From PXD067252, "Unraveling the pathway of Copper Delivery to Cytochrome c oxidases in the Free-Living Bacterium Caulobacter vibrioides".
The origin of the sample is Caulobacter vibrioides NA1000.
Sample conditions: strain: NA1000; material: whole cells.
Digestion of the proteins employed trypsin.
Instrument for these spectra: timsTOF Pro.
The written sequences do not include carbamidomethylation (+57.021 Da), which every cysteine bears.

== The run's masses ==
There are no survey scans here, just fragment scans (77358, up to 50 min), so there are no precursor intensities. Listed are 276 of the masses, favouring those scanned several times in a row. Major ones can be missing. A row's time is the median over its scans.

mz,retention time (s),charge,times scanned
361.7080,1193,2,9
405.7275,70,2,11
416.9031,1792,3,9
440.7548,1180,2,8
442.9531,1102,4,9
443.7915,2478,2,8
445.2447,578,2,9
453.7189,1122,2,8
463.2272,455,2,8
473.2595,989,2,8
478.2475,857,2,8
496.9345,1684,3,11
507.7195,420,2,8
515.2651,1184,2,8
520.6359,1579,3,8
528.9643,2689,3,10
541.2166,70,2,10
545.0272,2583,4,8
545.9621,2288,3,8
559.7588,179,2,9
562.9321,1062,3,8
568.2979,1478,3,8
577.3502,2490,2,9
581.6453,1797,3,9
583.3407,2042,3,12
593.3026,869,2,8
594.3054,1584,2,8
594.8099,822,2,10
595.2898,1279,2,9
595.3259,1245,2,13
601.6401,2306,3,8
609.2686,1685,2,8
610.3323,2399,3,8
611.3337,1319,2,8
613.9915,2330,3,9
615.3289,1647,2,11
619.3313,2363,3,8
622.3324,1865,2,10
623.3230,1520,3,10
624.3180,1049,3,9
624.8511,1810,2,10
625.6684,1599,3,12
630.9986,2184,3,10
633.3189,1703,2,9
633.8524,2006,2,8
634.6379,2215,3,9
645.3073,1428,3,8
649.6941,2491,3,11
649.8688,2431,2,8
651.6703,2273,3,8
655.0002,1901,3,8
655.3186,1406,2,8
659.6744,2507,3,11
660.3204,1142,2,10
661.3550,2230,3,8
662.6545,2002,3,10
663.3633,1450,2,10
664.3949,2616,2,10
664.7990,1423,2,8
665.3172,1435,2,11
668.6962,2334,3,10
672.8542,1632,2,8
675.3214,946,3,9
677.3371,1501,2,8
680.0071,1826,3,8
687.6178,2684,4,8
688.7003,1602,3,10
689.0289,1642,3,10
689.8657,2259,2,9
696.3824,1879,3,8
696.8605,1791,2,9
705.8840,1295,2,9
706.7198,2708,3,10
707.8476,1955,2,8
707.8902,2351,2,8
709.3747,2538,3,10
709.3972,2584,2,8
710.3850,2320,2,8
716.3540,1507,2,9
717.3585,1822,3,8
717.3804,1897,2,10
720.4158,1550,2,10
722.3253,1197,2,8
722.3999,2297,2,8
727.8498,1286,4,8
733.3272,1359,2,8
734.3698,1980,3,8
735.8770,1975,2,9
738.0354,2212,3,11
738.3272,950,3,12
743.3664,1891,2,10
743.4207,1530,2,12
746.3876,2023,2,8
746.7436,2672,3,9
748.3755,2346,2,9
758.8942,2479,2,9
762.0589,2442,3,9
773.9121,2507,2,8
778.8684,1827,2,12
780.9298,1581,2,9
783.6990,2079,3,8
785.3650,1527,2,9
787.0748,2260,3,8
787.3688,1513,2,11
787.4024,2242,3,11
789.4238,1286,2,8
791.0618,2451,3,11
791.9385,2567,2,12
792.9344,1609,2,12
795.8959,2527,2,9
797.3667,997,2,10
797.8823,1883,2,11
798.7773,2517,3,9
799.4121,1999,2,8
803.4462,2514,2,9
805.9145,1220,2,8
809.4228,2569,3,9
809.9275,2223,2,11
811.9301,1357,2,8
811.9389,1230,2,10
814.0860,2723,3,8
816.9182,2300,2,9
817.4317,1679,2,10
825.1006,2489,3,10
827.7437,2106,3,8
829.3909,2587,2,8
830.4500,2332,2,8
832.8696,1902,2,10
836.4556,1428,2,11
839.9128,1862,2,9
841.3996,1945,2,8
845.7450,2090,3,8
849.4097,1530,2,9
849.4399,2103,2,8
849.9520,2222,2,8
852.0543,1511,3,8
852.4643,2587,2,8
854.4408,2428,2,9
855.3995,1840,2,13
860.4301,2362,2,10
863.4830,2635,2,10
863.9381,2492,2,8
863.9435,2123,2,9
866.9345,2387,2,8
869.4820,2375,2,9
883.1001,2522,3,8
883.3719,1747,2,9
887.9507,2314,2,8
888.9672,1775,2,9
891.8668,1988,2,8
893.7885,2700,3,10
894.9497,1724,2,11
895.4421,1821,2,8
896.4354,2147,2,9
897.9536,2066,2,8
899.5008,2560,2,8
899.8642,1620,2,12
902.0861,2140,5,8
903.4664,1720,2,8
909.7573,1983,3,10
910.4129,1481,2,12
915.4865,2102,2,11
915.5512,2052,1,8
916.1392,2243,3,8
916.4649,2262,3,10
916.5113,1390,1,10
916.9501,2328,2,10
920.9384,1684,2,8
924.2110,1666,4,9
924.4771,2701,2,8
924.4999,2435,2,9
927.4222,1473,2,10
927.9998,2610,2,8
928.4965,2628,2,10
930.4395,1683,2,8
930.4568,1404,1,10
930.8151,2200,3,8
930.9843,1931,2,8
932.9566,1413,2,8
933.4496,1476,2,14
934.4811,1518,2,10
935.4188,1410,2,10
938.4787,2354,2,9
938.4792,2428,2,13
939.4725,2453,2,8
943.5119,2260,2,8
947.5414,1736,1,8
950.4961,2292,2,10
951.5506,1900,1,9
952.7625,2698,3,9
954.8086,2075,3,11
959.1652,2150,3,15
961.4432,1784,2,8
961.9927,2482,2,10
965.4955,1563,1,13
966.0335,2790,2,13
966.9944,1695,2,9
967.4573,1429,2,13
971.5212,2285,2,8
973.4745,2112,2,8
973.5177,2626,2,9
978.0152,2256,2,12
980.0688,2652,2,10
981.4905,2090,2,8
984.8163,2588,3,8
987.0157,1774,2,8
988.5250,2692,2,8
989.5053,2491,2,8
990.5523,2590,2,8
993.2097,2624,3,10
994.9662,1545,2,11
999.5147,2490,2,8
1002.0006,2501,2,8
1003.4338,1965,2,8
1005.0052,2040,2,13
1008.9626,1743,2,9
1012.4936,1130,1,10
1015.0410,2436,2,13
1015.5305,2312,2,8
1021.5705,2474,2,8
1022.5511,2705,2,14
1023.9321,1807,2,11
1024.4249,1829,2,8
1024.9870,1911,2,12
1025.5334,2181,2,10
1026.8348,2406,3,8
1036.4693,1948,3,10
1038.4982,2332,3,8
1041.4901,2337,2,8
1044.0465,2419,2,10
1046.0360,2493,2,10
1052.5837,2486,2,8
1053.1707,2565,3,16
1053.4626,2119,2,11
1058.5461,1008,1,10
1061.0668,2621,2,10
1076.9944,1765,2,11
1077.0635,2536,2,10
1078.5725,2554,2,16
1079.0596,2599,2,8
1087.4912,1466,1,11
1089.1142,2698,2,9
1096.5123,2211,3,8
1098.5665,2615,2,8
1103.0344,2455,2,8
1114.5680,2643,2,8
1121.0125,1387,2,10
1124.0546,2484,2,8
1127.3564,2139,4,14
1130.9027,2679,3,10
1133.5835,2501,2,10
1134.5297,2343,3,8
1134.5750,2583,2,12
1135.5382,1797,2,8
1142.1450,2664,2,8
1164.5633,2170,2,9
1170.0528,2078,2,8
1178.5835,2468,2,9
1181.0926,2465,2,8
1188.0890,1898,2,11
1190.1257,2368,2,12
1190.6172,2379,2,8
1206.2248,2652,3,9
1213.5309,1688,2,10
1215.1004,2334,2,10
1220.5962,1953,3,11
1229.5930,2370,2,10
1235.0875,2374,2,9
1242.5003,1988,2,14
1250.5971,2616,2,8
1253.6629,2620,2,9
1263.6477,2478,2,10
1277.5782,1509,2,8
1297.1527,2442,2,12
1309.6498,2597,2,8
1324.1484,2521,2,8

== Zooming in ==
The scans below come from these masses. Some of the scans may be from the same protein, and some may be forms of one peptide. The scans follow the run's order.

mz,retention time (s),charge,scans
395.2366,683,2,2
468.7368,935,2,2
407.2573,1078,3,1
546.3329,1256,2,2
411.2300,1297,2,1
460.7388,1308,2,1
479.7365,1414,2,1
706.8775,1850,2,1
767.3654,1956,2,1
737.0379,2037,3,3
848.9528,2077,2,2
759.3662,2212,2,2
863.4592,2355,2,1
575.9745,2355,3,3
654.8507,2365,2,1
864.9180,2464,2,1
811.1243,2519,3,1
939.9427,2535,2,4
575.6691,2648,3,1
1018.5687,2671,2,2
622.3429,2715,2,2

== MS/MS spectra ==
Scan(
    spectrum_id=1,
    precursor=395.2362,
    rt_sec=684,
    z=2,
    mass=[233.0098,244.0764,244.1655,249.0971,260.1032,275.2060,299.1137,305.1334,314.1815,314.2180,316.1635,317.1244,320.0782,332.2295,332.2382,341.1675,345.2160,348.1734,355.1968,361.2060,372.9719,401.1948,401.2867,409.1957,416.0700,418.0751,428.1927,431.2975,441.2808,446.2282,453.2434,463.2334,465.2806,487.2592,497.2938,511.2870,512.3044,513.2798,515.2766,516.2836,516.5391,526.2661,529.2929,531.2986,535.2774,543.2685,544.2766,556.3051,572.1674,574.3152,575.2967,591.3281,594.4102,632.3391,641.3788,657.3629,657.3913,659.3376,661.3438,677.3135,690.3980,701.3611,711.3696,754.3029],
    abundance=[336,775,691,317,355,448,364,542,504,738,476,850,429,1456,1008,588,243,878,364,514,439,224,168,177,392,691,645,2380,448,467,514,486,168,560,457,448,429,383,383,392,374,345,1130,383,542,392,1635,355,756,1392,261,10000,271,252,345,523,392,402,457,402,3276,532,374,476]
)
Candidates:
1. VVCVGKK 99%
Fragment ions: 275.2060 y(2); 314.2180 y(3)-H2O; 332.2295 y(3); 341.1675 b(3)-H2O; 431.2975 y(4); 591.3281 y(5); 690.3980 y(6)

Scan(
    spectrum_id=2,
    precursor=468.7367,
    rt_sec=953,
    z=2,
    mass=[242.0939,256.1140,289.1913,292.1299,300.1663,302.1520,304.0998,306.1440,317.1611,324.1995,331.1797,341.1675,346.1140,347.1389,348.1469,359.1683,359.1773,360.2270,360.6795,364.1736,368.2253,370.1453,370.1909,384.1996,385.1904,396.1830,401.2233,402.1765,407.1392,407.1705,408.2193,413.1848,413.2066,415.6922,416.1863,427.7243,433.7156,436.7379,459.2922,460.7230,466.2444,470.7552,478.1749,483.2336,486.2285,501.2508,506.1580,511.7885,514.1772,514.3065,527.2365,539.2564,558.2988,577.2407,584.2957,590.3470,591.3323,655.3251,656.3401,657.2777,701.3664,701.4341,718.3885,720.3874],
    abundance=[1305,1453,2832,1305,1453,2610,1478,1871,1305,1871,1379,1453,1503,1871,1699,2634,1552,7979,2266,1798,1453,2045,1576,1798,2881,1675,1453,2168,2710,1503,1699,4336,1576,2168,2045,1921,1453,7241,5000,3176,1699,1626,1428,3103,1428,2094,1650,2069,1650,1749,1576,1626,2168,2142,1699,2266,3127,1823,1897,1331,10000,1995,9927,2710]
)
Candidates:
1. AM(ox)QMVAAAK 99%
Fragment ions: 289.1913 y(3); 302.1520 internal MVA; 347.1389 b(3); 359.1773 internal QMV; 360.2270 y(4); 407.1392 internal M(ox)QM; 436.7379 precursor-CH4SO++; 459.2922 y(5); 478.1749 b(4); 577.2407 b(5); 655.3251 b(7)-CH4SO; 701.3664 y(7)-NH3; 718.3885 y(7)

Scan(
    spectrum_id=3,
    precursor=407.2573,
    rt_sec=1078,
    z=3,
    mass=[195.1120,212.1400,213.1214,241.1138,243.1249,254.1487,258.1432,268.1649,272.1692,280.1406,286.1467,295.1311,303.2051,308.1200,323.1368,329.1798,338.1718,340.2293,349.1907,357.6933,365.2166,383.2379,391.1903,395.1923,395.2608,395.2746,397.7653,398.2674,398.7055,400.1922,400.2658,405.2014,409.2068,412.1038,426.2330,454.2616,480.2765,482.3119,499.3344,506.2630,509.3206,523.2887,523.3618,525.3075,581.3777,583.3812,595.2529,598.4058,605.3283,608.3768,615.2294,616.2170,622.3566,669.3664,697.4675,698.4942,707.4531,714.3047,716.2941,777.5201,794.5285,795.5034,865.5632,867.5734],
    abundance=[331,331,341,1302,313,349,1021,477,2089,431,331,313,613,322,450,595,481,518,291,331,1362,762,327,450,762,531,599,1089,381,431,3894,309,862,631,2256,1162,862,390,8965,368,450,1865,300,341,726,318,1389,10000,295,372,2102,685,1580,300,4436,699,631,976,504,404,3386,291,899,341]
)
Candidates:
1. KEPAPVVVKPR 99%
Fragment ions: 241.1138 b(2)-NH3; 258.1432 b(2); 268.1649 internal APV; 272.1692 y(2); 338.1718 b(3)-NH3; 365.2166 internal PAPV; 383.2379 y(3)-NH3; 395.1923 internal EPAP; 397.7653 y(7)++; 400.2658 y(3); 409.2068 b(4)-NH3; 426.2330 b(4); 482.3119 y(4)-NH3; 499.3344 y(4); 506.2630 b(5)-NH3; 523.2887 b(5); 523.3618 internal PVVVK; 581.3777 y(5)-NH3; 598.4058 y(5); 605.3283 b(6)-NH3; 622.3566 b(6); 697.4675 y(6); 794.5285 y(7); 865.5632 y(8)

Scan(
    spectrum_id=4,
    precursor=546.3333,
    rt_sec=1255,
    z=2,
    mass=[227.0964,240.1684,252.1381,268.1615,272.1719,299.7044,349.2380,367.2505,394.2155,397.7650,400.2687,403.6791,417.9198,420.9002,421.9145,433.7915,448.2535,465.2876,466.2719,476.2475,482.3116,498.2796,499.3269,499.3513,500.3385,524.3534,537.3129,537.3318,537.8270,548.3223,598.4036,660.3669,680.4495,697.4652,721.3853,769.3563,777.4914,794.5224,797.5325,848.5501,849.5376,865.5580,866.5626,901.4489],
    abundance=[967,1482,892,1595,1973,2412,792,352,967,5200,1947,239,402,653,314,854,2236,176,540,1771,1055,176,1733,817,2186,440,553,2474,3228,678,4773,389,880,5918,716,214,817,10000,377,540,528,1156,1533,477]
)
Relative to scan 3, this peptide measures about 128.10 Da lighter. Shared peaks include that scan's y(2), y(3), y(4), y(5), y(6), y(7), y(7)++ and y(8).
Candidates:
1. EPAPVVVKPR 99%
Fragment ions: 272.1719 y(2); 299.7044 y(5)++; 349.2380 y(6)++; 397.7650 y(7)++; 400.2687 y(3); 476.2475 b(5)-H2O; 482.3116 y(4)-NH3; 499.3269 y(4); 537.3318 precursor-H2O++; 598.4036 y(5); 680.4495 y(6)-NH3; 697.4652 y(6); 777.4914 y(7)-NH3; 794.5224 y(7); 865.5580 y(8)

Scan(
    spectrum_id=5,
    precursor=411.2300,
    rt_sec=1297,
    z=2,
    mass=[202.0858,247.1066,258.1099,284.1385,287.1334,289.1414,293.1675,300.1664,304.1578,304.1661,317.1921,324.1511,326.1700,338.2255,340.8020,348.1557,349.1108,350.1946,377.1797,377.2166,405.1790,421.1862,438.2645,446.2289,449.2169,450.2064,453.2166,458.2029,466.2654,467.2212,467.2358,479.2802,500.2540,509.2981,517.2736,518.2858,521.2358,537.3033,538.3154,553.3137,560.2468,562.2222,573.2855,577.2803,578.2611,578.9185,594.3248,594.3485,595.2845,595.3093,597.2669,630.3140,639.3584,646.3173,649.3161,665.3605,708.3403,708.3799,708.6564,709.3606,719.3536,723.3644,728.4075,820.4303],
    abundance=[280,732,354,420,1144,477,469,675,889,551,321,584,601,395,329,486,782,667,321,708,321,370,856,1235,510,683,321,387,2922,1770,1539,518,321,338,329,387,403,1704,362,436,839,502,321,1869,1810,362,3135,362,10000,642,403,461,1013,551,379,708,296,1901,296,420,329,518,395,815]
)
Candidates: no confident match

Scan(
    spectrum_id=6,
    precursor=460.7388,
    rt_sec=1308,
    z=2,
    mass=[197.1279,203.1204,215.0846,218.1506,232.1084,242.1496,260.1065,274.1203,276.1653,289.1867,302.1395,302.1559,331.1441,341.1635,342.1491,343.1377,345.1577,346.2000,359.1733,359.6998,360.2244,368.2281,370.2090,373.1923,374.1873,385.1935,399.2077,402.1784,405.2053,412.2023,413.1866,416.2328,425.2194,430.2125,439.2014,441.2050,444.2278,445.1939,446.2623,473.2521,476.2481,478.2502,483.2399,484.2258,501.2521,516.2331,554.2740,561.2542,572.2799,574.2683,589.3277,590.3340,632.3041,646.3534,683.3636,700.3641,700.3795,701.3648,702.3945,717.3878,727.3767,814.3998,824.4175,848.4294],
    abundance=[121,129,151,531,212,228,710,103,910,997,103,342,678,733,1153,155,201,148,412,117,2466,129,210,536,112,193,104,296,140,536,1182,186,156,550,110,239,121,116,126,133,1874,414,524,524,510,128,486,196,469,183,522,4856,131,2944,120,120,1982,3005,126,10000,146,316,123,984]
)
Relative to scan 2, the neutral mass is about 16.00 Da lighter. Shared peaks include scan 2's y(3) and y(4). Shifted by that mass: scan 2's b(3) to 331.1441, b(5) to 561.2542.
Candidates:
1. AMQMVAAAK 95%
2. AMQVMAAAK 5%
These differ by one swap of neighbours.
Fragment ions for the first candidate: 218.1506 y(2); 242.1496 internal VAA; 289.1867 y(3); 302.1559 internal MVA; 331.1441 b(3); 359.1733 internal QMV; 359.6998 y(7)++; 360.2244 y(4); 373.1923 internal MVAA; 425.2194 y(8)++; 430.2125 internal QMVA; 561.2542 b(5); 590.3340 y(6); 701.3648 y(7)-NH3

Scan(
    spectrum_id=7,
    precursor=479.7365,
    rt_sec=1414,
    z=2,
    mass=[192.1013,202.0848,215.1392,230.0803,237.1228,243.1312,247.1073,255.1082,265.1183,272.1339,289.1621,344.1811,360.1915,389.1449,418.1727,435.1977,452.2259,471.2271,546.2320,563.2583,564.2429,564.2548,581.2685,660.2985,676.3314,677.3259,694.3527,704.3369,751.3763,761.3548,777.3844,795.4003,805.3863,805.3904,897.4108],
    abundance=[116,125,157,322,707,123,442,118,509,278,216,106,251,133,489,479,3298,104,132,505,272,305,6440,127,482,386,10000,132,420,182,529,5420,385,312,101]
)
Candidates:
1. YTLEYNR 99%
Fragment ions: 215.1392 internal TL; 237.1228 a(2); 247.1073 b(2)-H2O; 265.1183 b(2); 272.1339 y(2)-NH3; 289.1621 y(2); 344.1811 internal TLE; 360.1915 b(3)-H2O; 435.1977 y(3)-NH3; 452.2259 y(3); 471.2271 precursor-NH3++; 563.2583 y(4)-H2O; 564.2429 y(4)-NH3; 581.2685 y(4); 677.3259 y(5)-NH3; 694.3527 y(5); 777.3844 y(6)-H2O; 795.4003 y(6)

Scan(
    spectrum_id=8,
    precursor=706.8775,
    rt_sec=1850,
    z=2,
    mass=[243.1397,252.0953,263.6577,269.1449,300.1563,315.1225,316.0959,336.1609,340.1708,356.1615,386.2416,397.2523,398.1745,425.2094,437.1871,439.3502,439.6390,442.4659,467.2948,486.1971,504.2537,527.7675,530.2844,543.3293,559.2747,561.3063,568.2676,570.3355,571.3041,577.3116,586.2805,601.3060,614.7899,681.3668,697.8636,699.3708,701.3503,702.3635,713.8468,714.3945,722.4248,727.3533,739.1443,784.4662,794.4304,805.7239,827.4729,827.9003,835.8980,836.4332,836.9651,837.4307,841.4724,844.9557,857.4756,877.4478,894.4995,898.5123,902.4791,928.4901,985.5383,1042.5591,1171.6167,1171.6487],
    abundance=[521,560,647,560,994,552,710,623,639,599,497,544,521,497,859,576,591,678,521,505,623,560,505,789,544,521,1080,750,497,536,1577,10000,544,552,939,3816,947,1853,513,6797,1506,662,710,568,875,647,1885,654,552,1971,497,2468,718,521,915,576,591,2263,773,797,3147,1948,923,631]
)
Candidates:
1. LEGAGSALLPGQSGR 99%
Fragment ions: 300.1563 b(3); 504.2537 y(5); 568.2676 b(7)-H2O; 577.3116 y(13)-NH3++; 586.2805 b(7); 601.3060 y(6); 681.3668 b(8)-H2O; 697.8636 precursor-H2O++; 699.3708 b(8); 714.3945 y(7); 794.4304 b(9)-H2O; 827.4729 y(8); 898.5123 y(9); 985.5383 y(10); 1042.5591 y(11)

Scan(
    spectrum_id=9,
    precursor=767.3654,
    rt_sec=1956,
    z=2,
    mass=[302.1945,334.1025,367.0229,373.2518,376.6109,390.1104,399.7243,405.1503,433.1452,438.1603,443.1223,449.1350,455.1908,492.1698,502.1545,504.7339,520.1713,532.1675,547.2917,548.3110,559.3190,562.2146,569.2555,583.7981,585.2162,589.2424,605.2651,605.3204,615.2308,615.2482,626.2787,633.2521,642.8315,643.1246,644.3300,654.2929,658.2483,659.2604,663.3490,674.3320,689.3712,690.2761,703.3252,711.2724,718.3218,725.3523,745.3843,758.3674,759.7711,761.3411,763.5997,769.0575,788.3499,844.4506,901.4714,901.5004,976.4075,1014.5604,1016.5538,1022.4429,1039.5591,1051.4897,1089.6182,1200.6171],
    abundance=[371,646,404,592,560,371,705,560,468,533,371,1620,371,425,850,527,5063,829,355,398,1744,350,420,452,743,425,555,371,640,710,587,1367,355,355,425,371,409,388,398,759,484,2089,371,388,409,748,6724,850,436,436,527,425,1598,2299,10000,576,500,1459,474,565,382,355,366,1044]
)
Candidates:
1. DAM(ox)DALGVGEGEVVR 99%
Fragment ions: 334.1025 b(3); 373.2518 y(3); 449.1350 b(4); 502.1545 b(5)-H2O; 520.1713 b(5); 559.3190 y(5); 569.2555 b(6)-CH4SO; 615.2482 b(6)-H2O; 626.2787 b(7)-CH4SO; 633.2521 b(6); 674.3320 y(13)++; 690.2761 b(7); 745.3843 y(7); 758.3674 precursor-H2O++; 844.4506 y(8); 901.4714 y(9); 1014.5604 y(10); 1200.6171 y(12)

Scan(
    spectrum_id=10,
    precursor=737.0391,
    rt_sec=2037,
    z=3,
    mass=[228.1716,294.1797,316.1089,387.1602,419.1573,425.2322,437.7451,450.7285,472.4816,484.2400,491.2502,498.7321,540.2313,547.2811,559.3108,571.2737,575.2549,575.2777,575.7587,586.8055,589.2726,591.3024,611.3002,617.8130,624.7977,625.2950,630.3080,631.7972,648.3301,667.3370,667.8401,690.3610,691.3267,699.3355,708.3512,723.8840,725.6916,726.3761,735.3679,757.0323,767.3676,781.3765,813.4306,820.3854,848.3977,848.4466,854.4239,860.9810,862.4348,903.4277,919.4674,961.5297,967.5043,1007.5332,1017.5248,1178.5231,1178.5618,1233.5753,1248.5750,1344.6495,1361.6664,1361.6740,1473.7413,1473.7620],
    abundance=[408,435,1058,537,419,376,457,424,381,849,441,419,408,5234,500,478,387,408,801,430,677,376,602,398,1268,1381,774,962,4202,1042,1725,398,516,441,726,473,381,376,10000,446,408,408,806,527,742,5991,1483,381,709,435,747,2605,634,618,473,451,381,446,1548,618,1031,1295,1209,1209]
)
Candidates:
1. VKVGEDAYGEEALISTGEVSR 90%
Fragment ions: 228.1716 b(2); 547.2811 y(5); 589.2726 b(11)++; 611.3002 b(6)-NH3; 624.7977 b(12)++; 625.2950 b(12)++ isotope; 630.3080 y(6)-H2O; 648.3301 y(6); 735.3679 y(7); 781.3765 b(15)++; 848.4466 y(8); 862.4348 b(8); 919.4674 b(9); 961.5297 y(9); 1248.5750 b(12); 1344.6495 b(13)-NH3; 1361.6664 b(13)
Probable second peptide in the scan: SKELTTEIDNNIEQISSYK, charge 3, m/z 738.04; its peaks: 484.2400 y(4); 559.3108 b(5); 854.4239 y(7); 967.5043 y(8)

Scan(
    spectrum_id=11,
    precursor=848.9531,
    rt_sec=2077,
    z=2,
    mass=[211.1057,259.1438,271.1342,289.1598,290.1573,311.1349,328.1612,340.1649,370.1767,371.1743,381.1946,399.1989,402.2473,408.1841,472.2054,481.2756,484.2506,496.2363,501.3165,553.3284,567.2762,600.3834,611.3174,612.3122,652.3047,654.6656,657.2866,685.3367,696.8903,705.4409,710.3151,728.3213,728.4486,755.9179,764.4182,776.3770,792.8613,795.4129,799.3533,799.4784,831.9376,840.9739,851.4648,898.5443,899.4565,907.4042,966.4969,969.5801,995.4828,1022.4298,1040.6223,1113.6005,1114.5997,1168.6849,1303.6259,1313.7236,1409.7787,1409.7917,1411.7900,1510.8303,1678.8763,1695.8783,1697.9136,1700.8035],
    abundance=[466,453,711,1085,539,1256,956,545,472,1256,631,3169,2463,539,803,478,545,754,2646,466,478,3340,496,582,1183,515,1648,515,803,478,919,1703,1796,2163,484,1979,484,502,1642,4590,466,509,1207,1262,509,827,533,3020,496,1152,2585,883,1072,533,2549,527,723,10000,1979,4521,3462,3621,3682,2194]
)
Candidates:
1. GETPSGQAAVAQVVLNR 99%
Fragment ions: 289.1598 y(2); 328.1612 internal GQAA; 402.2473 y(3); 472.2054 b(5); 501.3165 y(4); 600.3834 y(5); 657.2866 b(7); 696.8903 y(14)-NH3++; 710.3151 b(8)-H2O; 728.3213 b(8); 728.4486 y(6); 755.9179 y(15)++; 799.3533 b(9); 799.4784 y(7); 898.5443 y(8); 969.5801 y(9); 1040.6223 y(10); 1168.6849 y(11); 1409.7917 y(14); 1510.8303 y(15)

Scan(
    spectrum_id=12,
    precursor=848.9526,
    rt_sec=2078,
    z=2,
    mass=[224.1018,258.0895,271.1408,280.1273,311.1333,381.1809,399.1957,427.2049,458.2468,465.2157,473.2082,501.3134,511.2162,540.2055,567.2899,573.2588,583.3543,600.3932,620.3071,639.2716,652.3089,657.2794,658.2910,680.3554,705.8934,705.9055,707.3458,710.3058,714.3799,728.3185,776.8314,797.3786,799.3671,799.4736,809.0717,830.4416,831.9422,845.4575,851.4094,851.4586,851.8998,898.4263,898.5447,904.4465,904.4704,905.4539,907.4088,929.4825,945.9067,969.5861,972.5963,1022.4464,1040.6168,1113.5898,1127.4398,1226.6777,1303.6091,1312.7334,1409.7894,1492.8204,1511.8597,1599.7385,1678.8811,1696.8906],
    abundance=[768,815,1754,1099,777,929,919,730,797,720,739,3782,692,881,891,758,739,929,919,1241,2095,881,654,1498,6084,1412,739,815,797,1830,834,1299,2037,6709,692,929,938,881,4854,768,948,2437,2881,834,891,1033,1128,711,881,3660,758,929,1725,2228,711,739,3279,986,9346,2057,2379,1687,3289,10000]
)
Same precursor as scan 11 and at about the same time. Recurring here: that scan's b(9), y(4), y(5), y(7), y(8), y(9), y(10) and y(14).
Candidates:
1. GETPSGQAAVAQVVLNR 99%
Fragment ions: 271.1408 internal QAA; 501.3134 y(4); 511.2162 b(6)-H2O; 583.3543 y(5)-NH3; 600.3932 y(5); 639.2716 b(7)-H2O; 657.2794 b(7); 710.3058 b(8)-H2O; 728.3185 b(8); 799.3671 b(9); 799.4736 y(7); 898.4263 b(10); 898.5447 y(8); 969.5861 y(9); 1040.6168 y(10); 1312.7334 y(13); 1409.7894 y(14); 1492.8204 y(15)-H2O; 1696.8906 precursor

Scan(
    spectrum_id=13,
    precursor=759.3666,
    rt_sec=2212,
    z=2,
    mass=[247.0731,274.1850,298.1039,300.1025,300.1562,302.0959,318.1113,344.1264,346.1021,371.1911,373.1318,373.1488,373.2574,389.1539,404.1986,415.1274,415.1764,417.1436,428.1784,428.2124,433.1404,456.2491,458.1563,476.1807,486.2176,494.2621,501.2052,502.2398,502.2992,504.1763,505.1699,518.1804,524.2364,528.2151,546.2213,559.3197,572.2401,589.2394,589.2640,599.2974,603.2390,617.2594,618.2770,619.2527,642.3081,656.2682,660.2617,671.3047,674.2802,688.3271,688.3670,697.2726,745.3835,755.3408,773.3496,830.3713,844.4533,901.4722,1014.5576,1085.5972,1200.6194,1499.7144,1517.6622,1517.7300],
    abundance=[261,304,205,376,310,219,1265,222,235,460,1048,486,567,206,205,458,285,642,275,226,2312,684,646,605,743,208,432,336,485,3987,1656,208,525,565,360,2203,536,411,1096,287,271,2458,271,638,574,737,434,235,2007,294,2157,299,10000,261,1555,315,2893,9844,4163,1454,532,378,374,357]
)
Relative to scan 9, this peptide measures about 16.00 Da lighter. Shared peaks include scan 9's y(3), y(5), y(7), y(8), y(9), y(10) and y(12). Moved by the same mass: scan 9's b(3) to 318.1113, b(4) to 433.1404, b(5) to 504.1763, b(6) to 617.2594, b(7) to 674.2802.
Candidates:
1. DAMDALGVGEGEVVR 99%
Fragment ions: 247.0731 internal MD; 274.1850 y(2); 300.1025 b(3)-H2O; 300.1562 internal DAL; 318.1113 b(3); 373.2574 y(3); 415.1274 b(4)-H2O; 433.1404 b(4); 476.1807 a(5); 502.2992 y(4); 504.1763 b(5); 559.3197 y(5); 589.2640 a(6); 617.2594 b(6); 656.2682 b(7)-H2O; 674.2802 b(7); 688.3670 y(6); 745.3835 y(7); 755.3408 b(8)-H2O; 773.3496 b(8); 830.3713 b(9); 844.4533 y(8); 901.4722 y(9); 1014.5576 y(10); 1085.5972 y(11); 1200.6194 y(12); 1517.7300 precursor

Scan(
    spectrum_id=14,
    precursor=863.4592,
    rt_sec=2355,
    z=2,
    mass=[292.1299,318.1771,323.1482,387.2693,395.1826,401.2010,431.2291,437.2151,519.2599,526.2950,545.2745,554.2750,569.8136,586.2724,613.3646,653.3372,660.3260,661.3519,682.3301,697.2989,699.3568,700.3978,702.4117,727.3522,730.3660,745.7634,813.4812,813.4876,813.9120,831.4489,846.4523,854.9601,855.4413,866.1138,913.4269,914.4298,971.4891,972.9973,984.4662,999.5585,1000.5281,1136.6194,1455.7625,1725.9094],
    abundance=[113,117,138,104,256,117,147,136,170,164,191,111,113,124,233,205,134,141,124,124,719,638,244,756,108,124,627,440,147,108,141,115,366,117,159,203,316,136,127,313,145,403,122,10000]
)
Candidates:
1. LGFSNAHWISPELVR 99%
Fragment ions: 318.1771 b(3); 387.2693 y(3); 519.2599 b(5); 613.3646 y(5); 661.3519 y(11)++; 699.3568 a(7); 700.3978 y(6); 727.3522 b(7); 813.4812 y(7); 913.4269 b(8); 999.5585 y(8); 1136.6194 y(9); 1725.9094 precursor

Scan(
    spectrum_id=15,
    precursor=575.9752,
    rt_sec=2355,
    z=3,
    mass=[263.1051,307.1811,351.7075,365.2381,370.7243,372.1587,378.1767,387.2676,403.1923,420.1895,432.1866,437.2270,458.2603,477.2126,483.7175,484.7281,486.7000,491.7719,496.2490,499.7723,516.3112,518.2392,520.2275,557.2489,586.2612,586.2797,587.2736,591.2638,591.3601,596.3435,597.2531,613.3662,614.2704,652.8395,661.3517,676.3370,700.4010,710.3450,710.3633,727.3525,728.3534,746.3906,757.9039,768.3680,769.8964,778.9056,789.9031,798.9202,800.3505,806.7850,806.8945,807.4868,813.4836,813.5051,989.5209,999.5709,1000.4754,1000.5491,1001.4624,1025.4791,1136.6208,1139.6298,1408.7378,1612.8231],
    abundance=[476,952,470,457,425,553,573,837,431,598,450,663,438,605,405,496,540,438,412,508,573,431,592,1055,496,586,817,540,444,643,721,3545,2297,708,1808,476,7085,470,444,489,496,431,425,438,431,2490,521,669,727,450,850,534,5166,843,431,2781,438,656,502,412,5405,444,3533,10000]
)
The same neutral mass as scan 14, in a different charge state and at about the same time. Recurring here: that scan's b(7), y(3), y(5), y(6), y(7), y(8), y(9) and y(11)++.
Candidates:
1. LGFSNAHWISPELVR 99%
Fragment ions: 307.1811 y(5)++; 387.2676 y(3); 420.1895 internal FSNA; 437.2270 internal HWI; 491.7719 y(8)-NH3++; 516.3112 y(4); 596.3435 y(5)-NH3; 613.3662 y(5); 652.8395 y(11)-NH3++; 661.3517 y(11)++; 700.4010 y(6); 727.3525 b(7); 769.8964 y(13)-NH3++; 813.4836 y(7); 999.5709 y(8); 1136.6208 y(9); 1408.7378 y(12); 1612.8231 y(14)

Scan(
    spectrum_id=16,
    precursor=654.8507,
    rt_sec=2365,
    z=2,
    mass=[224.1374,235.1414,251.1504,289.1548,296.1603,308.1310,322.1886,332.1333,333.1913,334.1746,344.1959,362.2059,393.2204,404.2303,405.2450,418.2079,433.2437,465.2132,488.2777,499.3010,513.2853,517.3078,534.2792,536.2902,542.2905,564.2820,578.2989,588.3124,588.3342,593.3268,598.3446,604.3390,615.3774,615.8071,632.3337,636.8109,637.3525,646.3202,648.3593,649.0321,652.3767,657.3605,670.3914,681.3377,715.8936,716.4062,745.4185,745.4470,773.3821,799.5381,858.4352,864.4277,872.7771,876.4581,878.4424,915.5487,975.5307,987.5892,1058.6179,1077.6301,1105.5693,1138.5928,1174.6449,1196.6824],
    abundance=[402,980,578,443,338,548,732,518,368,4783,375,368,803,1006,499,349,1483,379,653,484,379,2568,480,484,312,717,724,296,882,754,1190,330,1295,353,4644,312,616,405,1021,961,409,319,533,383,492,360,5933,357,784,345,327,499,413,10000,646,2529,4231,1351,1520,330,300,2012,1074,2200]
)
Candidates:
1. VAYVMLDLTQR 99%
Fragment ions: 334.1746 b(3); 404.2303 y(3); 433.2437 b(4); 465.2132 internal AYVM; 499.3010 y(4)-H2O; 517.3078 y(4); 536.2902 a(5); 564.2820 b(5); 632.3337 y(5); 745.4185 y(6); 858.4352 y(7)-H2O; 876.4581 y(7); 975.5307 y(8); 1138.5928 y(9)

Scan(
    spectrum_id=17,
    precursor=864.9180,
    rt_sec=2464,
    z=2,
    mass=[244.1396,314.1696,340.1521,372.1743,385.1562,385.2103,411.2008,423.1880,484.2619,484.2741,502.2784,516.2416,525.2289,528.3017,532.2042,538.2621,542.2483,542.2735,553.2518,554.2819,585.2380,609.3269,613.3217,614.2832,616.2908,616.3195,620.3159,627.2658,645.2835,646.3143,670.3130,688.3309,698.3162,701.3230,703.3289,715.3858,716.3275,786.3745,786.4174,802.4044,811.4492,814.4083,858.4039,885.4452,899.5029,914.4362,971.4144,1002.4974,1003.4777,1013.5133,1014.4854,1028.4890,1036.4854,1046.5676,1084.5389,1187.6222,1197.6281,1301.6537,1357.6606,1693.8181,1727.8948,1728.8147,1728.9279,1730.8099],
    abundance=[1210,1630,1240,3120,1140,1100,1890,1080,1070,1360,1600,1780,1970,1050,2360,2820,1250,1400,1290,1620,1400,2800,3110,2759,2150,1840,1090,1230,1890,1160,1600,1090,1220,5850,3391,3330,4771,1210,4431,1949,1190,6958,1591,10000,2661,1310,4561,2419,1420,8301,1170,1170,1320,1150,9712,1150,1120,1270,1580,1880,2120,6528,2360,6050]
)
Candidates:
1. ELECLAQAIYYEAR 99%
Fragment ions: 372.1743 b(3); 532.2042 b(4); 538.2621 y(4); 645.2835 b(5); 688.3309 a(6); 698.3162 b(6)-H2O; 701.3230 y(5); 716.3275 b(6); 814.4083 y(6); 885.4452 y(7); 1013.5133 y(8); 1028.4890 b(9); 1084.5389 y(9); 1197.6281 y(10); 1357.6606 y(11); 1728.8147 precursor
Probable second peptide in the scan: VEQGEAGQGDPPVSLDLIAVNAAGQR, charge 3, m/z 864.44; its peaks: 616.3195 y(6); 715.3858 y(7); 786.4174 y(8); 899.5029 y(9)

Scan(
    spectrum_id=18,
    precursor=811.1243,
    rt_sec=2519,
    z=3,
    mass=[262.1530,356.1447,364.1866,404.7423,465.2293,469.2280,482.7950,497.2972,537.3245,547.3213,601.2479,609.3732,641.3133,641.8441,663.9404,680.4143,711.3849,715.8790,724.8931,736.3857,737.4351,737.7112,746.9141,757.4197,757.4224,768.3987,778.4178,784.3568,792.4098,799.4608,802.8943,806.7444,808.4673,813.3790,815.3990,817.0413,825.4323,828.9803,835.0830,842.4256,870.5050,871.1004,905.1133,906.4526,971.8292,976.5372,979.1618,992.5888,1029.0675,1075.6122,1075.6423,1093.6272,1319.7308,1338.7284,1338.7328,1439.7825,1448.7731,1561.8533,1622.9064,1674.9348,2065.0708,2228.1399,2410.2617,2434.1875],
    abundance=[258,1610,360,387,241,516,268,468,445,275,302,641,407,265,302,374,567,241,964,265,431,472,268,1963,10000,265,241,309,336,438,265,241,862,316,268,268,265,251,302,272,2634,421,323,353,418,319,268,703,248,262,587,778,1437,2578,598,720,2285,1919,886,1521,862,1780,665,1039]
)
Candidates:
1. AAKPLQAGAIATPEELLPVGELSR 99%
Fragment ions: 262.1530 y(2); 356.1447 internal PEE; 404.7423 b(9)++; 469.2280 internal PEEL; 547.3213 b(12)++; 609.3732 b(6); 680.4143 b(7); 711.3849 y(13)-H2O++; 715.8790 b(15)-H2O++; 724.8931 b(15)++; 737.4351 b(8); 746.9141 y(14)-H2O++; 757.4197 y(7); 808.4673 b(9); 828.9803 b(17)-H2O++; 870.5050 y(8); 992.5888 b(11); 1029.0675 b(21)++; 1075.6122 b(12)-H2O; 1093.6272 b(12); 1319.7308 b(14); 1338.7284 y(12); 1439.7825 y(13); 1448.7731 b(15); 1561.8533 b(16); 1674.9348 b(17)

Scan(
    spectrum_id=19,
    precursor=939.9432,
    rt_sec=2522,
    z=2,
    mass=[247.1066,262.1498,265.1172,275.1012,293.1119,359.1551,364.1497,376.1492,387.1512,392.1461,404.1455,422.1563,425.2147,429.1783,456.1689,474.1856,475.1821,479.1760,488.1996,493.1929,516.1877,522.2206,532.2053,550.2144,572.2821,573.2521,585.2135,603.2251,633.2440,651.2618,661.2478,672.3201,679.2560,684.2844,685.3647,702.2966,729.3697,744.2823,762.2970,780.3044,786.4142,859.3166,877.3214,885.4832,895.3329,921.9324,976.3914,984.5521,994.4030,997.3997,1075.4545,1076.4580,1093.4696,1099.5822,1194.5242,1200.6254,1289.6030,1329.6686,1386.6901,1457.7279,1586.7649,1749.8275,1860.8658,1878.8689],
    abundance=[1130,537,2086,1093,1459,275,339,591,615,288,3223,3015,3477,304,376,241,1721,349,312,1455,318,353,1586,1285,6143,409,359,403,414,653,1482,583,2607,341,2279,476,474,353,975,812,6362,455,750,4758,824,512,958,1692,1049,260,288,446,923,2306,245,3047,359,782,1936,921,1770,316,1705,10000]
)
Candidates:
1. EYEAGETDVVTLFYSR 99%
Fragment ions: 262.1498 y(2); 265.1172 a(2); 275.1012 b(2)-H2O; 293.1119 b(2); 359.1551 internal AGET; 364.1497 internal YEA; 387.1512 internal EAGE; 404.1455 b(3)-H2O; 422.1563 b(3); 425.2147 y(3); 475.1821 b(4)-H2O; 493.1929 b(4); 522.2206 a(5); 532.2053 b(5)-H2O; 550.2144 b(5); 572.2821 y(4); 651.2618 a(6); 661.2478 b(6)-H2O; 679.2560 b(6); 685.3647 y(5); 729.3697 y(13)++; 762.2970 b(7)-H2O; 780.3044 b(7); 786.4142 y(6); 877.3214 b(8)-H2O; 885.4832 y(7); 895.3329 b(8); 976.3914 b(9)-H2O; 984.5521 y(8); 994.4030 b(9); 1075.4545 b(10)-H2O; 1093.4696 b(10); 1099.5822 y(9); 1194.5242 b(11); 1200.6254 y(10); 1329.6686 y(11); 1386.6901 y(12); 1457.7279 y(13); 1586.7649 y(14); 1749.8275 y(15); 1878.8689 precursor

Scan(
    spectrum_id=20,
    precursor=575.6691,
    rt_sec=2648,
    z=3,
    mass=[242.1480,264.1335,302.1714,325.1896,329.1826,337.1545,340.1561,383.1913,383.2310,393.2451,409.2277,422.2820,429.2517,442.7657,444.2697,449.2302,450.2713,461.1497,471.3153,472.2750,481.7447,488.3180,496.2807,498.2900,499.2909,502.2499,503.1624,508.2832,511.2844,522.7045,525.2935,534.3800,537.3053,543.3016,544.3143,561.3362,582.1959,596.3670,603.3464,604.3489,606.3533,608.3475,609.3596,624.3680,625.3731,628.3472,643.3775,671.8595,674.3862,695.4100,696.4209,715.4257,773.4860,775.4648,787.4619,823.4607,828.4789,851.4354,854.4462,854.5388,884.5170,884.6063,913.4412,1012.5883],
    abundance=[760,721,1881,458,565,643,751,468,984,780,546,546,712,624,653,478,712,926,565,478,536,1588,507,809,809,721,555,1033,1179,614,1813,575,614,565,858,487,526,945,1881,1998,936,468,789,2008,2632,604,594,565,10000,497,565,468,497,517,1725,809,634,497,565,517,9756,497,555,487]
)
Candidates:
1. QLTLSVAQPIADVITR 90%
Fragment ions: 242.1480 b(2); 302.1714 y(5)++; 325.1896 b(3)-H2O; 329.1826 y(6)-NH3++; 442.7657 y(8)++; 488.3180 y(4); 525.2935 b(5)-H2O; 603.3464 y(5); 609.3596 internal PIADVI; 624.3680 b(6)-H2O; 674.3862 y(6); 695.4100 b(7)-H2O; 787.4619 y(7); 823.4607 b(8)-H2O; 884.5170 y(8); 1012.5883 y(9)

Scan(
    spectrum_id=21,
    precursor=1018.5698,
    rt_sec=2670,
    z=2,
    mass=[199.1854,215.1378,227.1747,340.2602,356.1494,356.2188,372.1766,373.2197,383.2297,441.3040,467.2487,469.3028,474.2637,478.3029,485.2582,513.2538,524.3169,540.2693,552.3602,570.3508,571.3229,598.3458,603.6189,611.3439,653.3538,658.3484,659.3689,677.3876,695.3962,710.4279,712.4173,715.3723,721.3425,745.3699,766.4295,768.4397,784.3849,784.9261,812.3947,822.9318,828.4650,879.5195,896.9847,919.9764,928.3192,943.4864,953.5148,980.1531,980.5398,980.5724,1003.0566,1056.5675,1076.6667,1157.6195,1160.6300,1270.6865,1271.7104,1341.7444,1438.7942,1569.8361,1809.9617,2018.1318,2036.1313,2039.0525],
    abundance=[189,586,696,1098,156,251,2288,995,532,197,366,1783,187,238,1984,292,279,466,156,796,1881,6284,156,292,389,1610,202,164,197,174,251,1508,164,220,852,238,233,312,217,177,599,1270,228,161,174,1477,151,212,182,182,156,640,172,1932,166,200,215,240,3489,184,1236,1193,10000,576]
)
Candidates:
1. IILEEPALTLDLGSPTPTR 99%
Fragment ions: 215.1378 internal LT; 227.1747 b(2); 340.2602 b(3); 356.2188 internal ILE; 372.1766 internal LEE; 373.2197 y(3); 383.2297 internal PALT; 469.3028 b(4); 474.2637 y(4); 485.2582 internal ILEE; 570.3508 a(5); 571.3229 y(5); 598.3458 b(5); 611.3439 internal PALTLD; 658.3484 y(6); 677.3876 b(6)-H2O; 695.3962 b(6); 715.3723 y(7); 766.4295 b(7); 828.4650 y(8); 879.5195 b(8); 896.9847 y(17)-NH3++; 943.4864 y(9); 953.5148 y(18)-NH3++; 980.5724 b(9); 1056.5675 y(10); 1157.6195 y(11); 1270.6865 y(12); 1341.7444 y(13); 1438.7942 y(14); 1809.9617 y(17); 2036.1313 precursor

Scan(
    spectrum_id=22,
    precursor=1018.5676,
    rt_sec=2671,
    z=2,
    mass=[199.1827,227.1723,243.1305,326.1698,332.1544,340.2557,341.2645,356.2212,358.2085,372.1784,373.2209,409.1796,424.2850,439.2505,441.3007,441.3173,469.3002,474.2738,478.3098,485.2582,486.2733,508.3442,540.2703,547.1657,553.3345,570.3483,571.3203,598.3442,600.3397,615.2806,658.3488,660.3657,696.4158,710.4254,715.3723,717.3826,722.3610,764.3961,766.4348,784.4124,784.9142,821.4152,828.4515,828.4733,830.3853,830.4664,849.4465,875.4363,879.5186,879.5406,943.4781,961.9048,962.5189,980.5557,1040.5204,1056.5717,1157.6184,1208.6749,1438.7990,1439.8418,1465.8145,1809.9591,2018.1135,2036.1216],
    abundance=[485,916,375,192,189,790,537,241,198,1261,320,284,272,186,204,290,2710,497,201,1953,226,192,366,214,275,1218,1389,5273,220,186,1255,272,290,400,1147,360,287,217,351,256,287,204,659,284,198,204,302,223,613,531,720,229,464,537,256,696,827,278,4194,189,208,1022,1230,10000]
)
Same precursor as scan 21 and at about the same time. Shared peaks include scan 21's y(6), y(7), y(8), y(9), y(10), y(11), y(14) and y(17).
Candidates:
1. IILEEPALTLDLGSPTPTR 99%
Fragment ions: 199.1827 a(2); 227.1723 b(2); 340.2557 b(3); 372.1784 internal LEE; 373.2209 y(3); 469.3002 b(4); 474.2738 y(4); 485.2582 internal ILEE; 570.3483 a(5); 571.3203 y(5); 598.3442 b(5); 658.3488 y(6); 715.3723 y(7); 766.4348 b(7); 784.4124 y(15)++; 784.9142 y(15)++ isotope; 828.4515 y(8); 879.5186 b(8); 943.4781 y(9); 980.5557 b(9); 1056.5717 y(10); 1157.6184 y(11); 1208.6749 b(11); 1438.7990 y(14); 1465.8145 b(14); 1809.9591 y(17); 2036.1216 precursor

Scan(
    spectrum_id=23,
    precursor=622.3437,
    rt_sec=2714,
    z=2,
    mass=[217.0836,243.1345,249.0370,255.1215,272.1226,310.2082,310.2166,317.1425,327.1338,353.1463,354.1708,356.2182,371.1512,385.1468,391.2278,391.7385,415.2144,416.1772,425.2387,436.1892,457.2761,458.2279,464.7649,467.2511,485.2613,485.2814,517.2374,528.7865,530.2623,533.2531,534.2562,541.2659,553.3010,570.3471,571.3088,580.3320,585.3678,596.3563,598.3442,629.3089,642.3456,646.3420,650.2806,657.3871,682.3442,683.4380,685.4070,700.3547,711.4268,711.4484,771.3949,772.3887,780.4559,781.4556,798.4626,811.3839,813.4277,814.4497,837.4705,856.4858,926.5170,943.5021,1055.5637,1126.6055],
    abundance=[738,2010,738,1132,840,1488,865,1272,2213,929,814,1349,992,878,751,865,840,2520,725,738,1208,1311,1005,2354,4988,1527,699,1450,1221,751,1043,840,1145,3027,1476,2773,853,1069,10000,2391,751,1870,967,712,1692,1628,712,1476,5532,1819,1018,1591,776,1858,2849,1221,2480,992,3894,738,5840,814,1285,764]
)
Candidates:
1. ELIEIISGAEAV 99%
Fragment ions: 243.1345 b(2); 272.1226 internal AEA; 356.2182 b(3); 467.2511 b(4)-H2O; 485.2613 b(4); 533.2531 y(6); 570.3471 a(5); 580.3320 b(5)-H2O; 598.3442 b(5); 646.3420 y(7); 683.4380 a(6); 711.4268 b(6); 780.4559 b(7)-H2O; 798.4626 b(7); 837.4705 b(8)-H2O; 926.5170 b(9); 1055.5637 b(10); 1126.6055 b(11)

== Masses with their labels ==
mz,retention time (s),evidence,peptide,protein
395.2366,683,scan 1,VVCVGKK,atpG
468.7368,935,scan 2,AM(ox)QMVAAAK,atpG
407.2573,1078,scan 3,KEPAPVVVKPR,NnrU family membrane protein (A0A0H3C4H8)
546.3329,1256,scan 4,EPAPVVVKPR,NnrU family membrane protein (A0A0H3C4H8)
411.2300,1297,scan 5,no label,-
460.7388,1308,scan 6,AMQMVAAAK,atpG
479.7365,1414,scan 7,YTLEYNR,atpG
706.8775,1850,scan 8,LEGAGSALLPGQSGR,Cell wall hydrolase family protein (A0A0H3CDU3)
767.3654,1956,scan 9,DAM(ox)DALGVGEGEVVR,"Arginine N-succinyltransferase, beta chain (A0A0H3CA03)"
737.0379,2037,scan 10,VKVGEDAYGEEALISTGEVSR,"Arginine N-succinyltransferase, beta chain (A0A0H3CA03)"
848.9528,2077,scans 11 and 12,GETPSGQAAVAQVVLNR,Cell wall hydrolase family protein (A0A0H3CDU3)
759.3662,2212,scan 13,DAMDALGVGEGEVVR,"Arginine N-succinyltransferase, beta chain (A0A0H3CA03)"
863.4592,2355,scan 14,LGFSNAHWISPELVR,ctpA
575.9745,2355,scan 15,LGFSNAHWISPELVR,ctpA
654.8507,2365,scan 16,VAYVMLDLTQR,lipB
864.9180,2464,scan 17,ELECLAQAIYYEAR,Cell wall hydrolase family protein (A0A0H3CDU3)
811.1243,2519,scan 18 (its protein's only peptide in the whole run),AAKPLQAGAIATPEELLPVGELSR,cheU (rests on one peptide)
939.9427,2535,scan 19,EYEAGETDVVTLFYSR,atpG
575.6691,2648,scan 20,QLTLSVAQPIADVITR,atpG
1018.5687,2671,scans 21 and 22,IILEEPALTLDLGSPTPTR,LptC-related lipopolysaccharide assembly protein (A0A0H3CE40)
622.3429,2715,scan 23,ELIEIISGAEAV,atpG

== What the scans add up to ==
- Scans 1, 2, 6, 7, 19, 20 and 23: 6 peptides of ATP synthase gamma chain (atpG, B8H5I1). These scans cover residues 23-31, 117-123, 147-178, 265-271 and 280-291 of its 291 residues.
- Scans 3 and 4: 2 peptides of NnrU family membrane protein (CCNA_00743, A0A0H3C4H8). These scans cover residues 147-157 of its 188 residues.
- Scans 8, 11, 12 and 17: 3 peptides of Cell wall hydrolase family protein (CCNA_03062, A0A0H3CDU3). These scans cover residues 103-117 and 150-180 of its 370 residues.
- Scans 9, 10 and 13: 2 peptides of Arginine N-succinyltransferase, beta chain (CCNA_01678, A0A0H3CA03). These scans cover residues 277-297 and 317-331 of its 334 residues.